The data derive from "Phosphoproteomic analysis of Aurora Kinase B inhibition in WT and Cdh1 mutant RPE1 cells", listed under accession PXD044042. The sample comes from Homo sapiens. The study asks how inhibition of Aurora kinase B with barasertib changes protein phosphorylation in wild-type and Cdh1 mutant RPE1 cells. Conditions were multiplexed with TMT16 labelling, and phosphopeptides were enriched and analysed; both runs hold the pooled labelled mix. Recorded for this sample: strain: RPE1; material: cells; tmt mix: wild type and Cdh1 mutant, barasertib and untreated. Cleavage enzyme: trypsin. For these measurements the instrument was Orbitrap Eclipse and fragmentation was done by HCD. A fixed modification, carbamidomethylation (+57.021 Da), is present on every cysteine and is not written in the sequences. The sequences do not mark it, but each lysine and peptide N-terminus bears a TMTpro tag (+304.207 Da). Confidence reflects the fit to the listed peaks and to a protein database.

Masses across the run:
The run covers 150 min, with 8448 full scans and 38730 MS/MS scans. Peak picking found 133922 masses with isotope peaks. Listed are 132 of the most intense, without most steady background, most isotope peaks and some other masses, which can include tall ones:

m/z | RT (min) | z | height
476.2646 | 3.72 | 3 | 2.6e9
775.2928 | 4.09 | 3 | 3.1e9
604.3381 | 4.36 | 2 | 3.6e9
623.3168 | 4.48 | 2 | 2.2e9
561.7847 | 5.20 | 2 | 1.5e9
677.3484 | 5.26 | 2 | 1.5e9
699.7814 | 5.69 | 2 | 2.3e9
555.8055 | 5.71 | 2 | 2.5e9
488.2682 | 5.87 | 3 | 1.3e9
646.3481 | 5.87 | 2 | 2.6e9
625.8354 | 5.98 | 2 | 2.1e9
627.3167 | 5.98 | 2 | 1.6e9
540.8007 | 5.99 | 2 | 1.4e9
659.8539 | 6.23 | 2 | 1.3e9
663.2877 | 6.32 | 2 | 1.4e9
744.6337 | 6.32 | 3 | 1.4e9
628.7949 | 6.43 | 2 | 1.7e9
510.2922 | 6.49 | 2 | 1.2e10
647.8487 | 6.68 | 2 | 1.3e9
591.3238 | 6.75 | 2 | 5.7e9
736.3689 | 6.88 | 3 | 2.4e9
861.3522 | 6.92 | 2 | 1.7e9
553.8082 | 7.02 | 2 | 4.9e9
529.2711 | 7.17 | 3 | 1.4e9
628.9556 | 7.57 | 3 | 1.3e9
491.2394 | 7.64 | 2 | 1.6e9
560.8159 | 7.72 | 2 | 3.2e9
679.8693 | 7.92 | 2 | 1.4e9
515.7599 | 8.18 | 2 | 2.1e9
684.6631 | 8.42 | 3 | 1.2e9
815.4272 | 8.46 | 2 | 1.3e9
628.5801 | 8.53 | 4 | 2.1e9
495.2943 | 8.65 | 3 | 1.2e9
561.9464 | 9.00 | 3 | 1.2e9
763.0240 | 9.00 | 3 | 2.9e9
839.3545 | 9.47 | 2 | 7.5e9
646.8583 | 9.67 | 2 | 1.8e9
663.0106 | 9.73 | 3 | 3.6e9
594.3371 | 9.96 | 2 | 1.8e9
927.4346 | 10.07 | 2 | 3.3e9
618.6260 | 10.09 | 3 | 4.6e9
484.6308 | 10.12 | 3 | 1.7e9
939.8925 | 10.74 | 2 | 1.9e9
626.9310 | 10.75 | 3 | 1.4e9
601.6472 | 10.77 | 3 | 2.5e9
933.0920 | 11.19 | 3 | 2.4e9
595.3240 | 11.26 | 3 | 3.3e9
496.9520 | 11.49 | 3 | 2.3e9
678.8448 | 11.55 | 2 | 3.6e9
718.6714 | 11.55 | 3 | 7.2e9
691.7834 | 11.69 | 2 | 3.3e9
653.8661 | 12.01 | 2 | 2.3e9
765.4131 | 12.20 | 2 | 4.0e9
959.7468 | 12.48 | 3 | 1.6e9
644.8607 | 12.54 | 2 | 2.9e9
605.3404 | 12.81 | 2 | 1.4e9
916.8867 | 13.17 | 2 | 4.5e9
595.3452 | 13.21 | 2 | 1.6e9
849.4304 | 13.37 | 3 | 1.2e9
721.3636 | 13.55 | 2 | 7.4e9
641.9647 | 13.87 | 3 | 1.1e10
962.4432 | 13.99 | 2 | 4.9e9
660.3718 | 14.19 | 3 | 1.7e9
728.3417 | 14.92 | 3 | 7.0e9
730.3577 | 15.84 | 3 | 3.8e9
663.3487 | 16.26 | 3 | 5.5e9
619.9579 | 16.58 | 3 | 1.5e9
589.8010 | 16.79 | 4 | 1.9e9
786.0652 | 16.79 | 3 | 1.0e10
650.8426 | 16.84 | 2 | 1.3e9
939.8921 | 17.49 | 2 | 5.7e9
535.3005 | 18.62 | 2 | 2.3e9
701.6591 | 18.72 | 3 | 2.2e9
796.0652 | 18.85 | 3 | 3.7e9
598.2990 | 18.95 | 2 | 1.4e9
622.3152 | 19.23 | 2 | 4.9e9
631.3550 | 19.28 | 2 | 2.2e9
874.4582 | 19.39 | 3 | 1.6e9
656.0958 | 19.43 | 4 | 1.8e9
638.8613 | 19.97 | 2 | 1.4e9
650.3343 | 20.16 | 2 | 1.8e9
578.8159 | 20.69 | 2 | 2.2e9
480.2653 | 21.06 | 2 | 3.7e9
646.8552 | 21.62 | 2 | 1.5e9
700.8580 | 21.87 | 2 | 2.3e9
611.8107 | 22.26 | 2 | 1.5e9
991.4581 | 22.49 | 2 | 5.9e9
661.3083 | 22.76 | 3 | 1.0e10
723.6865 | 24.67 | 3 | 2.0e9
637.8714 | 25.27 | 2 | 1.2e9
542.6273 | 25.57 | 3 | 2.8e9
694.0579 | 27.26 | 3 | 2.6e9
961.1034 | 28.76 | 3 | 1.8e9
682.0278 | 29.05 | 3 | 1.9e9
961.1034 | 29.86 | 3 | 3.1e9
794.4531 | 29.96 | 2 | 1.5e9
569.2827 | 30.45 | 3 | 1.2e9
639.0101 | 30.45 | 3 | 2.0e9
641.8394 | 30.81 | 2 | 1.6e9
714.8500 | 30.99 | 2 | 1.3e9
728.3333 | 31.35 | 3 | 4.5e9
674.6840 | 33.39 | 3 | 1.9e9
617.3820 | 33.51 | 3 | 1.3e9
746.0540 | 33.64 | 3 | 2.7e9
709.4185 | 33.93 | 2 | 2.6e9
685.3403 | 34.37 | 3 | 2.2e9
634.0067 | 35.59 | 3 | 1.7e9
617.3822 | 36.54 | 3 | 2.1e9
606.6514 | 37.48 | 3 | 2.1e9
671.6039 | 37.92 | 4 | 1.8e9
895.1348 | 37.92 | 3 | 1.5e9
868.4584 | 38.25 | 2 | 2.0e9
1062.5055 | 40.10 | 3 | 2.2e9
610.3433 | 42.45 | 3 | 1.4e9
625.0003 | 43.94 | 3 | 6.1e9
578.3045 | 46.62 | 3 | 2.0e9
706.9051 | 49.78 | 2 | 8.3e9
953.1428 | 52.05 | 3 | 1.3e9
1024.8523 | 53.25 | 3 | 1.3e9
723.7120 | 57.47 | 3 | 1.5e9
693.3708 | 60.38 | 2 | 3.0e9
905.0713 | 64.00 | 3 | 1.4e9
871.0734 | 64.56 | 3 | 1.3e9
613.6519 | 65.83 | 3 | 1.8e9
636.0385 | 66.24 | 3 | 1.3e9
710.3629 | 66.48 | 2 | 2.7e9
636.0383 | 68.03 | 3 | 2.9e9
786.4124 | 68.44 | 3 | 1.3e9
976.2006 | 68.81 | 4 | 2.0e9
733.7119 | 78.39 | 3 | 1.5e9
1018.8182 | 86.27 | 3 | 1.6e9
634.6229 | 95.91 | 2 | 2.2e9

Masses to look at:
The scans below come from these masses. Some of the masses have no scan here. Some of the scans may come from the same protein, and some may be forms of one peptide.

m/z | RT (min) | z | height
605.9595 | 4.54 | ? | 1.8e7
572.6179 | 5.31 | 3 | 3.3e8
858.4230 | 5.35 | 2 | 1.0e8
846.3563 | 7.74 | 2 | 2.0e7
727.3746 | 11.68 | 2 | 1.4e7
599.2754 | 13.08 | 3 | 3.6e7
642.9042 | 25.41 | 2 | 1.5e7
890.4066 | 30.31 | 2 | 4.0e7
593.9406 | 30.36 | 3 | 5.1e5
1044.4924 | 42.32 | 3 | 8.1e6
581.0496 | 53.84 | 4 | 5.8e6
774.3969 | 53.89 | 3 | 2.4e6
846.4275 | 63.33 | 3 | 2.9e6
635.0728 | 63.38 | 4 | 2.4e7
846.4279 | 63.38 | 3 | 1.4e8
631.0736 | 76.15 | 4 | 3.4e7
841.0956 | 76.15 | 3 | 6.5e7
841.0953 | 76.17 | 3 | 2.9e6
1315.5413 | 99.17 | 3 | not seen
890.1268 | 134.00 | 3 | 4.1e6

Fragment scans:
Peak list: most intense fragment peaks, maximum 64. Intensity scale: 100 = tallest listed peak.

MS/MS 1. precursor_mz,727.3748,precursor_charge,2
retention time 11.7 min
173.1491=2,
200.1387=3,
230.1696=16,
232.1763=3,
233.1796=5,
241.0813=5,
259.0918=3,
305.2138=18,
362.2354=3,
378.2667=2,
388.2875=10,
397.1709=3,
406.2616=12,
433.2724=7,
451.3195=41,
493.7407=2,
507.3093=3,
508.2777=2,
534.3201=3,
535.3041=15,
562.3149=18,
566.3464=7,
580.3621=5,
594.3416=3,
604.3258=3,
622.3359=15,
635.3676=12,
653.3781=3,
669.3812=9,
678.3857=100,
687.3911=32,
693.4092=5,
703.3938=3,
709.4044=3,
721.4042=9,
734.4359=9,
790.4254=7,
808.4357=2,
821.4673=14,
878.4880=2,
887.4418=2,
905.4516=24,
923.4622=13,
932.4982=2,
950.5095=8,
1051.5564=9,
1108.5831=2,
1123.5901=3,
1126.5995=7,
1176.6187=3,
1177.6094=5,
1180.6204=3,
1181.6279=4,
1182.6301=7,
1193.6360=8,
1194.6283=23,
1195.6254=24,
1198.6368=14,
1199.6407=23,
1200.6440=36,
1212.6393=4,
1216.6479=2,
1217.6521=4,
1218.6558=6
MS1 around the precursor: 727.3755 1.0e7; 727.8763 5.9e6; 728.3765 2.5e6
Possible sequences:
1. TESVS(ph)DK (prob. 99%)
Peak assignments:
* 305.2138 = whole tag
* 378.2667 = a1
* 406.2616 = b1
* 451.3195 = y1
* 507.3093 = a2
* 535.3041 = b2
* 566.3464 = y2
* 594.3416 = a3
* 604.3258 = b3-H2O
* 622.3359 = b3
* 635.3676 = y3-H3PO4
* 678.3857 = precursor-H3PO4 2+
* 693.4092 = a4
* 703.3938 = b4-H2O
* 721.4042 = b4
* 734.4359 = y4-H3PO4
* 790.4254 = b5-H3PO4
* 821.4673 = y5-H3PO4
* 905.4516 = b6-H3PO4
* 950.5095 = y6-H3PO4

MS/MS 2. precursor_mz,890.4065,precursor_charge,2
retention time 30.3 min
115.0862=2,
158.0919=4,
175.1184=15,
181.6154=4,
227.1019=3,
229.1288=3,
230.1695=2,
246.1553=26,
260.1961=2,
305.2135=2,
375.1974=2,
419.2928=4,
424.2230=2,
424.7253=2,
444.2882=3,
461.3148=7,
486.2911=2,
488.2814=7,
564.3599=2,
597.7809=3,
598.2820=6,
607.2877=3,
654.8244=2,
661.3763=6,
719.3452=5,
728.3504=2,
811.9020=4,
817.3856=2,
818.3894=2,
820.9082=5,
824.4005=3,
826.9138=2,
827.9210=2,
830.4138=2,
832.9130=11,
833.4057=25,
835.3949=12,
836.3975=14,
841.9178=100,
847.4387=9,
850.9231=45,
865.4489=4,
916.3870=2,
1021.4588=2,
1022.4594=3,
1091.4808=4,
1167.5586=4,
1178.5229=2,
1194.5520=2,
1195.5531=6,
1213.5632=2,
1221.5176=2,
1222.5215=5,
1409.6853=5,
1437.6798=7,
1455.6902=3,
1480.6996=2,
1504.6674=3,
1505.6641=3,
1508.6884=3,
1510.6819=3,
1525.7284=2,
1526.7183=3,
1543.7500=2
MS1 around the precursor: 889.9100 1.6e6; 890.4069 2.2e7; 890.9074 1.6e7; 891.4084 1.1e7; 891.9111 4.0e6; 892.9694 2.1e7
Possible sequences:
1. RMS(ph)ADMSEIEAR (prob. 99%)
Peak assignments:
* 158.0919 = y1-NH3
* 175.1184 = y1
* 229.1288 = y2-NH3
* 246.1553 = y2
* 305.2135 = whole tag
* 375.1974 = y3
* 461.3148 = b1
* 488.2814 = y4
* 564.3599 = a2
* 597.7809 = b8-H3PO4 2+
* 661.3763 = b3-H3PO4
* 817.3856 = y7-H2O
* 835.3949 = y7
* 847.4387 = b5-H3PO4
* 1021.4588 = y9
* 1194.5520 = b8-H3PO4
* 1221.5176 = y11-H3PO4

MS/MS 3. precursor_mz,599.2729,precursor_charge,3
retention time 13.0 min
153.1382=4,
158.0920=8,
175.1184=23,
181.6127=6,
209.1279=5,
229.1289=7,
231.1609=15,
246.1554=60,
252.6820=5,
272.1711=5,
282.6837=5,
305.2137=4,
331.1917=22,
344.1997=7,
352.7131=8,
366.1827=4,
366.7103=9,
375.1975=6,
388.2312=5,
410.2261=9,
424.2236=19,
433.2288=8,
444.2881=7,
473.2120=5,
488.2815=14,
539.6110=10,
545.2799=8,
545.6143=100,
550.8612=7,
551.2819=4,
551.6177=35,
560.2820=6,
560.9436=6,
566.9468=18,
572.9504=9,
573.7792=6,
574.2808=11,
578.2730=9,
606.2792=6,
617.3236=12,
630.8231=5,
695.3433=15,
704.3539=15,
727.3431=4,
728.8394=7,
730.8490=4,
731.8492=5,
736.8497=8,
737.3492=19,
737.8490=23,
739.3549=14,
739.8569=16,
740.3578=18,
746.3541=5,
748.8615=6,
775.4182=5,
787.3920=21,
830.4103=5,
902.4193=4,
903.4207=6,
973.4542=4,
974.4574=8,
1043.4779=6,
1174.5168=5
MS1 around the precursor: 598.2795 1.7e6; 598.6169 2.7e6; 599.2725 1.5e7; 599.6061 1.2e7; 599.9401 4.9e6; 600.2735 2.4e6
Relative to scan 2, the neutral mass is about 16.00 Da heavier. The peaks in common include scan 2's y1, y2, y3 and y4.
Possible sequences:
1. RMS(ph)ADM(ox)SEIEAR (prob. 99%)
Peak assignments:
* 158.0920 = y1-NH3
* 175.1184 = y1
* 229.1289 = y2-NH3
* 231.1609 = b1 2+
* 246.1554 = y2
* 305.2137 = whole tag
* 331.1917 = b3-H3PO4 2+
* 366.7103 = b4-H3PO4 2+
* 375.1975 = y3
* 424.2236 = b5-H3PO4 2+
* 473.2120 = b5 2+
* 488.2815 = y4
* 617.3236 = y5
* 704.3539 = y6
* 787.3920 = y7-CH4SO
* 902.4193 = y8-CH4SO
* 973.4542 = y9-CH4SO

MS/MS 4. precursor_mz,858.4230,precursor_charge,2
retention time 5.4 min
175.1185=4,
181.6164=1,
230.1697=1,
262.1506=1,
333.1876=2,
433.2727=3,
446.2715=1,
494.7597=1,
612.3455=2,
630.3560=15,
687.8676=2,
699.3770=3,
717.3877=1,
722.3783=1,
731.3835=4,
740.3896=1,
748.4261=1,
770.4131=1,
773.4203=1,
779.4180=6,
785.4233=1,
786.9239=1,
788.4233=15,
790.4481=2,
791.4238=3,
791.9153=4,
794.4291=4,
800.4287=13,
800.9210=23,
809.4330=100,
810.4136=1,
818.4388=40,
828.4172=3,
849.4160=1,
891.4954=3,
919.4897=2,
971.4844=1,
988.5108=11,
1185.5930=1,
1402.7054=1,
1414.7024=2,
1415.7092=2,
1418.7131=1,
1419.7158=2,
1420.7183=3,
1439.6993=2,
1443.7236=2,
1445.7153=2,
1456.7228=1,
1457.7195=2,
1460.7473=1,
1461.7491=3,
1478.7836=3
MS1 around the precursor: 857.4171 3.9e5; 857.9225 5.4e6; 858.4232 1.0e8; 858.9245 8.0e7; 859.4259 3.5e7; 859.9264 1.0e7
Possible sequences:
1. QGSGRES(ph)PSLASR (prob. 99%)
Peak assignments:
* 175.1185 = y1
* 262.1506 = y2
* 333.1876 = y3
* 433.2727 = b1
* 446.2715 = y4
* 494.7597 = b7-H3PO4 2+
* 612.3455 = y6-H2O
* 630.3560 = y6
* 699.3770 = y7-H3PO4
* 722.3783 = b12-H3PO4 2+
* 773.4203 = b5-NH3
* 790.4481 = b5
* 809.4330 = precursor-H3PO4 2+
* 828.4172 = y8-H3PO4
* 849.4160 = precursor-H2O 2+
* 891.4954 = a6
* 919.4897 = b6
* 988.5108 = b7-H3PO4
* 1185.5930 = y12-H3PO4

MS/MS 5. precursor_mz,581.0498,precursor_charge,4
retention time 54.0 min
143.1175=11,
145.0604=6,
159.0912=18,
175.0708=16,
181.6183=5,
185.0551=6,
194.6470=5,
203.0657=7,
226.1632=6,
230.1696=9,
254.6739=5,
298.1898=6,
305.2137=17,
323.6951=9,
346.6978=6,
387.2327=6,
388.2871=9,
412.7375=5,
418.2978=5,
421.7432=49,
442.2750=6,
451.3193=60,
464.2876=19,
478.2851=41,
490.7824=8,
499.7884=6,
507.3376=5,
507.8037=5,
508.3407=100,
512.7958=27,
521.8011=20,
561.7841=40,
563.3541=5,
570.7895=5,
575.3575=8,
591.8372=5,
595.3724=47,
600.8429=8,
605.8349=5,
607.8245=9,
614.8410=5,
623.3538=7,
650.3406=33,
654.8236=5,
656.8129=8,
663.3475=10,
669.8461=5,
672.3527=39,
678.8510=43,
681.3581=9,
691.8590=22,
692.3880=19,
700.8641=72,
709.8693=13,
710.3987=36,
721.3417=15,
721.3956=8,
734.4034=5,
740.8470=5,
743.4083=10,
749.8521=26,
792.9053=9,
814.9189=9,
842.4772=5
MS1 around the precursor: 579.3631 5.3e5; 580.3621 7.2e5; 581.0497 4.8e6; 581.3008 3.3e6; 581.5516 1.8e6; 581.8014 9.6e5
Possible sequences:
1. NRPTS(ph)ISWDGLDSGK (prob. 95%)
Peak assignments:
* 145.0604 = internal-SG
* 159.0912 = immonium W
* 175.0708 = internal-DS-CO
* 185.0551 = internal-DS-H2O
* 203.0657 = internal-DS
* 226.1632 = y1 2+
* 254.6739 = y2 2+
* 298.1898 = y3 2+
* 305.2137 = whole tag
* 346.6978 = y4-H2O 2+
* 387.2327 = b4 2+
* 421.7432 = b5-H3PO4 2+
* 451.3193 = y1
* 478.2851 = b6-H3PO4 2+
* 508.3407 = y2
* 521.8011 = b7-H3PO4 2+
* 561.7841 = b7-H2O 2+
* 570.7895 = b7 2+
* 575.3575 = b2
* 595.3724 = y3
* 614.8410 = b8-H3PO4 2+
* 654.8236 = b8-H2O 2+
* 672.3527 = b9-H3PO4 2+
* 692.3880 = y4-H2O
* 700.8641 = b10-H3PO4 2+
* 710.3987 = y4
* 721.3417 = b9 2+
* 740.8470 = b10-H2O 2+
* 749.8521 = b10 2+
* 814.9189 = b12-H3PO4 2+
* 842.4772 = b5-H3PO4

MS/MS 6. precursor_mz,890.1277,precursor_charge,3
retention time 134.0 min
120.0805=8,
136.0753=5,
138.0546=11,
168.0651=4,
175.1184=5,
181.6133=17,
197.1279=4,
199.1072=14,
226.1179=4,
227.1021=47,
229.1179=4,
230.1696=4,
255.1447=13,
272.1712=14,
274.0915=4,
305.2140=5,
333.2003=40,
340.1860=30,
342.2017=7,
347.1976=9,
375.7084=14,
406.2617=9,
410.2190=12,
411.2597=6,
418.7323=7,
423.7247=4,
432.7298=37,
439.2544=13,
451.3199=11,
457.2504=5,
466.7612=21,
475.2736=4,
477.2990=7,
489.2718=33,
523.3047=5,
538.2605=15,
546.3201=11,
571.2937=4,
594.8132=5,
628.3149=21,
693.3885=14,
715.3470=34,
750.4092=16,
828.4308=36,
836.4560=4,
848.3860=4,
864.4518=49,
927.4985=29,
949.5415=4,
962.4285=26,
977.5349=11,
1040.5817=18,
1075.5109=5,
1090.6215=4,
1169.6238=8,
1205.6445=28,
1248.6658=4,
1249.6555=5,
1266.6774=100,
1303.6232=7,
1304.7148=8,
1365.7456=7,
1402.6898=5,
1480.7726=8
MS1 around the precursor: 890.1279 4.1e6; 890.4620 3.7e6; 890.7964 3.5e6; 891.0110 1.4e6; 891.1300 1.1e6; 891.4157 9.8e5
Possible sequences:
1. TAS(ph)FGNILDVPEIVISGNGQPR (prob. 99%)
Peak assignments:
* 120.0805 = immonium F
* 175.1184 = y1
* 197.1279 = internal-VP
* 199.1072 = internal-PE-CO
* 226.1179 = internal-QP
* 227.1021 = internal-PE
* 229.1179 = internal-LD
* 255.1447 = y2-NH3
* 272.1712 = y2
* 305.2140 = whole tag
* 340.1860 = internal-PEI
* 342.2017 = internal-ILD
* 406.2617 = b1
* 439.2544 = internal-VPEI
* 457.2504 = y4
* 477.2990 = b2
* 546.3201 = b3-H3PO4
* 571.2937 = y5
* 628.3149 = y6
* 693.3885 = b4-H3PO4
* 715.3470 = y7
* 750.4092 = b5-H3PO4
* 828.4308 = y8
* 848.3860 = b5
* 864.4518 = b6-H3PO4
* 927.4985 = y9
* 962.4285 = b6
* 977.5349 = b7-H3PO4
* 1040.5817 = y10
* 1075.5109 = b7
* 1090.6215 = b8-H3PO4
* 1169.6238 = y11
* 1205.6445 = b9-H3PO4
* 1248.6658 = y12-H2O
* 1249.6555 = y12-NH3
* 1266.6774 = y12
* 1303.6232 = b9
* 1304.7148 = b10-H3PO4
* 1365.7456 = y13
* 1402.6898 = b10
* 1480.7726 = y14

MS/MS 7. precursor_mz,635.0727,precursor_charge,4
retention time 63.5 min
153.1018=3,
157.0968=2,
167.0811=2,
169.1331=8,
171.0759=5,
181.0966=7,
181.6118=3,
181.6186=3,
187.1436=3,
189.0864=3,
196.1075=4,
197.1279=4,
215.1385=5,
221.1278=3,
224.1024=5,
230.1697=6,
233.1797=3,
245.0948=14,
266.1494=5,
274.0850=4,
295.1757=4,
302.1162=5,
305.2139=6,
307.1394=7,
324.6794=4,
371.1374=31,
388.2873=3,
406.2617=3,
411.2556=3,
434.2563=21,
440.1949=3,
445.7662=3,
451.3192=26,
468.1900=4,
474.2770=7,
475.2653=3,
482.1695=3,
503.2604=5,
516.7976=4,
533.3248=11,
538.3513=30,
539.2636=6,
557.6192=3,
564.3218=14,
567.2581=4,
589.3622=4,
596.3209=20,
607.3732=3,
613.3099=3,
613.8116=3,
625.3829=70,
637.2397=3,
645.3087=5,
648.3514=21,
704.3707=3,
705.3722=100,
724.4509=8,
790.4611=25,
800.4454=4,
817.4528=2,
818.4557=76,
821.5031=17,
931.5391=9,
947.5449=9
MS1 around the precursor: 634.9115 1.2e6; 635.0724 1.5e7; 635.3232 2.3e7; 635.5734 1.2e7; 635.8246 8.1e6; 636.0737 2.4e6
Possible sequences:
1. EVDGLLTSEPM(ox)GS(ph)PVSSK (prob. 99%)
Peak assignments:
* 169.1331 = internal-PV-CO
* 171.0759 = internal-TS-H2O
* 187.1436 = internal-LT-CO
* 189.0864 = internal-TS
* 197.1279 = internal-PV
* 215.1385 = internal-LT
* 245.0948 = internal-PM(ox)
* 302.1162 = internal-PM(ox)G
* 305.2139 = whole tag
* 406.2617 = a1
* 411.2556 = y5 2+
* 434.2563 = b1
* 445.7662 = y6-H3PO4 2+
* 451.3192 = y1
* 474.2770 = y7-H3PO4 2+
* 533.3248 = b2
* 538.3513 = y2
* 596.3209 = y9-H3PO4 2+
* 607.3732 = y3-H2O
* 613.3099 = y9-CH4SO 2+
* 613.8116 = y9-CH4SO 2+ iso1
* 625.3829 = y3
* 645.3087 = y9 2+
* 648.3514 = b3
* 705.3722 = b4
* 724.4509 = y4
* 790.4611 = a5
* 800.4454 = b5-H2O
* 818.4557 = b5
* 821.5031 = y5
* 931.5391 = b6
* 947.5449 = y7-H3PO4

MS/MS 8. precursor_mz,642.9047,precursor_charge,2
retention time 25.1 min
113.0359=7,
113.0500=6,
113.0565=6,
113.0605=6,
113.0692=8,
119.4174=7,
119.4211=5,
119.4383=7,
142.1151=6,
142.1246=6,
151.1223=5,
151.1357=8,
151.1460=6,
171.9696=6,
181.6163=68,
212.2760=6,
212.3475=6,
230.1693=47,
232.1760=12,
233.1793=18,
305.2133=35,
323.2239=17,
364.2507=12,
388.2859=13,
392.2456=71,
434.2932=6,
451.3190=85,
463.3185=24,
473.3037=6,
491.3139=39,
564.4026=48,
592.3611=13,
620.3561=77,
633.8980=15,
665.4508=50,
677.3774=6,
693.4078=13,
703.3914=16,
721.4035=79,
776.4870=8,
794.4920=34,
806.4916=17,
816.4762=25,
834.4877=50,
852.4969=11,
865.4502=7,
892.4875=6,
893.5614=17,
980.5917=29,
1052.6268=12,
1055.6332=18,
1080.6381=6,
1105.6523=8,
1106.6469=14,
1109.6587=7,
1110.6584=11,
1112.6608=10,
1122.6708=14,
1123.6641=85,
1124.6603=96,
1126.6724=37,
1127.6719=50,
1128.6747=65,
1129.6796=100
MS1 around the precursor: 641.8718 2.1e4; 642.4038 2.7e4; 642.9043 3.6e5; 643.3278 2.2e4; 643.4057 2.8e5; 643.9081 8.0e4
Possible sequences: unidentified

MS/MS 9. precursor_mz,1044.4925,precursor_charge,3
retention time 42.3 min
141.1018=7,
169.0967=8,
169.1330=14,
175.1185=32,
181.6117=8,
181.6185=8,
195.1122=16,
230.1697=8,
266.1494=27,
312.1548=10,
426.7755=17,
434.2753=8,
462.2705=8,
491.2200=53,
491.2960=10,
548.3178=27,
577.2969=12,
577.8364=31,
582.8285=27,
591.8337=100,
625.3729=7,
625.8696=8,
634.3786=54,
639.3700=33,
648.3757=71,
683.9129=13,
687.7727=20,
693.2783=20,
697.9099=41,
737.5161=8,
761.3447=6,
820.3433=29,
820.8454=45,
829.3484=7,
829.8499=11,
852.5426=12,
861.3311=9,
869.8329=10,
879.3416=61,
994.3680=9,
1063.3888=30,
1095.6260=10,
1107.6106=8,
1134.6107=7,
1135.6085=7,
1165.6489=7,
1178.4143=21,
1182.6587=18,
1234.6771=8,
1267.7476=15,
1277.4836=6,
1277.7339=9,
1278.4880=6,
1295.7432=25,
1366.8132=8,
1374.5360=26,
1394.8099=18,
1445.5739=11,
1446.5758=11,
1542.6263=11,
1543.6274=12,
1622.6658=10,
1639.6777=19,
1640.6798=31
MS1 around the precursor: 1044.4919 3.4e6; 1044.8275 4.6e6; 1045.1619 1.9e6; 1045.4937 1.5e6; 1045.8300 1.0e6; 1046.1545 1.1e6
Possible sequences:
1. KDENSLVPPAPVDS(ph)DGESDNSDR (prob. 99%)
Peak assignments:
* 141.1018 = internal-PA-CO
* 169.0967 = internal-PA
* 175.1185 = y1
* 195.1122 = internal-PP
* 266.1494 = internal-PPA
* 312.1548 = internal-PVD
* 426.7755 = b2 2+
* 462.2705 = internal-PPAPV
* 491.2200 = y4
* 491.2960 = b3 2+
* 548.3178 = b4 2+
* 577.2969 = internal-PPAPVD
* 582.8285 = b5-H2O 2+
* 591.8337 = b5 2+
* 639.3700 = b6-H2O 2+
* 648.3757 = b6 2+
* 687.7727 = y13-H3PO4 2+
* 693.2783 = y6
* 697.9099 = b7 2+
* 737.5161 = b1
* 820.3433 = y16-H3PO4 2+
* 820.8454 = y16-H3PO4 2+ iso1
* 852.5426 = b2
* 861.3311 = y8-H2O
* 879.3416 = y8
* 994.3680 = y9
* 1063.3888 = y10-H3PO4
* 1095.6260 = b4
* 1178.4143 = y11-H3PO4
* 1182.6587 = b5
* 1267.7476 = a6
* 1277.4836 = y12-H3PO4
* 1277.7339 = b6-H2O
* 1278.4880 = y12-H3PO4 iso1
* 1295.7432 = b6
* 1366.8132 = a7
* 1374.5360 = y13-H3PO4
* 1394.8099 = b7
* 1445.5739 = y14-H3PO4
* 1446.5758 = y14-H3PO4 iso1
* 1542.6263 = y15-H3PO4
* 1543.6274 = y15-H3PO4 iso1
* 1639.6777 = y16-H3PO4
* 1640.6798 = y16-H3PO4 iso1

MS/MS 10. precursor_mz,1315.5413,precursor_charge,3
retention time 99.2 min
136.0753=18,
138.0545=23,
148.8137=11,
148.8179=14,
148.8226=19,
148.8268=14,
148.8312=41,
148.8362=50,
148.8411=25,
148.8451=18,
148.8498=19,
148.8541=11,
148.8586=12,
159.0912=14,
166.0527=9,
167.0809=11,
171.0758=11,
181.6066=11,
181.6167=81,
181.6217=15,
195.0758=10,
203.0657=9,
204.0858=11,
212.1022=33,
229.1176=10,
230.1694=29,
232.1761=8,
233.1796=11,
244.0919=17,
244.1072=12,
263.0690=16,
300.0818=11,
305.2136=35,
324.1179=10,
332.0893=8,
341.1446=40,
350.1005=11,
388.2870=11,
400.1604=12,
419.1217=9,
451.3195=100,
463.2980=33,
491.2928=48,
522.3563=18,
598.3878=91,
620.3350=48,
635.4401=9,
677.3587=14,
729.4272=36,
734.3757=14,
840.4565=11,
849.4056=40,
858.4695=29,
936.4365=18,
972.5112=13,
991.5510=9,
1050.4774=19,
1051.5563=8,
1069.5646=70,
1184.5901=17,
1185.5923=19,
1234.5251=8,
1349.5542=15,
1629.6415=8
Possible sequences:
1. WEGGDSNS(ph)DDYDLESDM(ox)SNGWDPNEMFK (prob. 90%)
Peak assignments:
* 136.0753 = immonium Y
* 159.0912 = immonium W
* 203.0657 = internal-DS
* 212.1022 = internal-PN
* 229.1176 = internal-DL
* 244.0919 = internal-NE
* 244.1072 = internal-GW
* 263.0690 = internal-DM(ox)
* 305.2136 = whole tag
* 332.0893 = internal-SDM(ox)-H2O
* 341.1446 = internal-PNE
* 350.1005 = internal-SDM(ox)
* 451.3195 = y1
* 463.2980 = a1
* 491.2928 = b1
* 598.3878 = y2
* 620.3350 = b2
* 677.3587 = b3
* 729.4272 = y3
* 734.3757 = b4
* 840.4565 = y4-H2O
* 849.4056 = b5
* 858.4695 = y4
* 936.4365 = b6
* 972.5112 = y5
* 1050.4774 = b7
* 1051.5563 = y6-H2O
* 1069.5646 = y6
* 1184.5901 = y7
* 1185.5923 = y7 iso1
* 1234.5251 = b9-H3PO4
* 1349.5542 = b10-H3PO4

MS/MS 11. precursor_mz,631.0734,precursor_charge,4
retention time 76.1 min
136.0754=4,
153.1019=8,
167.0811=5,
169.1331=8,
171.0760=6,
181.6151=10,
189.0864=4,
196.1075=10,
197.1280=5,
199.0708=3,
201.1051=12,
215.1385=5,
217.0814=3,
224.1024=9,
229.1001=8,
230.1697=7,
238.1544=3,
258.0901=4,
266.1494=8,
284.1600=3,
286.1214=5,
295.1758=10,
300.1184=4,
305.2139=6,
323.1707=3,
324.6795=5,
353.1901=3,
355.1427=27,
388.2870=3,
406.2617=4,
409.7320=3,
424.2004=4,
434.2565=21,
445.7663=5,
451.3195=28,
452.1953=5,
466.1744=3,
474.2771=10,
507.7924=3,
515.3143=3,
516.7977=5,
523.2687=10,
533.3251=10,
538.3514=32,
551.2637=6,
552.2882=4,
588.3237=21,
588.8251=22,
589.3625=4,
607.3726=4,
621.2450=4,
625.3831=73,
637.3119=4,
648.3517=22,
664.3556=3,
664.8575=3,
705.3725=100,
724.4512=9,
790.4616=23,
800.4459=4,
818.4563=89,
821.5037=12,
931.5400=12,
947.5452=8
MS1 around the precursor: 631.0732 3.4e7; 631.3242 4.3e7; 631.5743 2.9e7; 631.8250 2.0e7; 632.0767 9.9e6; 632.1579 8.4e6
Relative to scan 7, the neutral mass is about 16.00 Da lighter. The peaks in common include that scan's b4, b5, b6, y1, y2, y3, y4 and y5. Shifted by that mass, divided by the ion's charge: scan 7's y9 2+ to 637.3119.
Possible sequences:
1. EVDGLLTSEPMGS(ph)PVSSK (prob. 99%)
Peak assignments:
* 169.1331 = internal-PV-CO
* 171.0760 = internal-TS-H2O
* 189.0864 = internal-TS
* 197.1280 = internal-PV
* 199.0708 = internal-SE-H2O
* 201.1051 = internal-PM-CO
* 215.1385 = internal-LT
* 217.0814 = internal-SE
* 229.1001 = internal-PM
* 266.1494 = internal-PVS-H2O
* 284.1600 = internal-PVS
* 286.1214 = internal-PMG
* 305.2139 = whole tag
* 406.2617 = a1
* 434.2565 = b1
* 445.7663 = y6-H3PO4 2+
* 451.3195 = y1
* 474.2771 = y7-H3PO4 2+
* 515.3143 = b2-H2O
* 523.2687 = y7 2+
* 533.3251 = b2
* 538.3514 = y2
* 588.3237 = y9-H3PO4 2+
* 588.8251 = y9-H3PO4 2+ iso1
* 607.3726 = y3-H2O
* 625.3831 = y3
* 637.3119 = y9 2+
* 648.3517 = b3
* 705.3725 = b4
* 724.4512 = y4
* 790.4616 = a5
* 800.4459 = b5-H2O
* 818.4563 = b5
* 821.5037 = y5
* 931.5400 = b6
* 947.5452 = y7-H3PO4

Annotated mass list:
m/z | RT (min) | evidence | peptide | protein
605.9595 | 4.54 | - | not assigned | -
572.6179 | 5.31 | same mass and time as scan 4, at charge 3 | QGSGRES(ph)PSLASR | ATXN2L
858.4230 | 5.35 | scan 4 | QGSGRES(ph)PSLASR | ATXN2L
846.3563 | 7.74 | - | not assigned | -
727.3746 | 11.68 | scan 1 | TESVS(ph)DK | ATXN2L
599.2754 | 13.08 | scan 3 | RMS(ph)ADM(ox)SEIEAR | MAP3K7
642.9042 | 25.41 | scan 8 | not assigned | -
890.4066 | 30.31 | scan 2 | RMS(ph)ADMSEIEAR | MAP3K7
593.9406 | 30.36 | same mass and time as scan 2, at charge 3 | RMS(ph)ADMSEIEAR | MAP3K7
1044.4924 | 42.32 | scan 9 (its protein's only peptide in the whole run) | KDENSLVPPAPVDS(ph)DGESDNSDR | RNF10 (rests on one peptide)
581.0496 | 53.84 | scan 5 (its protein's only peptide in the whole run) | NRPTS(ph)ISWDGLDSGK | PEBP1 (rests on one peptide)
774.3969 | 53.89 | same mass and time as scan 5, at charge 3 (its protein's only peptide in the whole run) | NRPTS(ph)ISWDGLDSGK | PEBP1 (rests on one peptide)
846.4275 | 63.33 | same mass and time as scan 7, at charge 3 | EVDGLLTSEPM(ox)GS(ph)PVSSK | ATXN2L
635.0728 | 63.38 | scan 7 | EVDGLLTSEPM(ox)GS(ph)PVSSK | ATXN2L
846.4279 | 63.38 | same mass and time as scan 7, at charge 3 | EVDGLLTSEPM(ox)GS(ph)PVSSK | ATXN2L
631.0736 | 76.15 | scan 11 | EVDGLLTSEPMGS(ph)PVSSK | ATXN2L
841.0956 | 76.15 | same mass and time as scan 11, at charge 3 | EVDGLLTSEPMGS(ph)PVSSK | ATXN2L
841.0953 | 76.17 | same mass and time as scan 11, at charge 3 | EVDGLLTSEPMGS(ph)PVSSK | ATXN2L
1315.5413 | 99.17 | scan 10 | WEGGDSNS(ph)DDYDLESDM(ox)SNGWDPNEMFK | ATXN2L
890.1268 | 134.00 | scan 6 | TAS(ph)FGNILDVPEIVISGNGQPR | MAP3K7

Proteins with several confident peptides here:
- Scans 1, 4, 7, 10 and 11: 4 peptides of Ataxin-2-like protein (ATXN2L, Q8WWM7). These scans cover residues 231-258, 333-345 and 582-606 of its 1075 residues.
- Scans 2, 3 and 6: 2 peptides of Mitogen-activated protein kinase kinase kinase 7 (MAP3K7, O43318). These scans cover residues 387-398 and 415-436 of its 606 residues.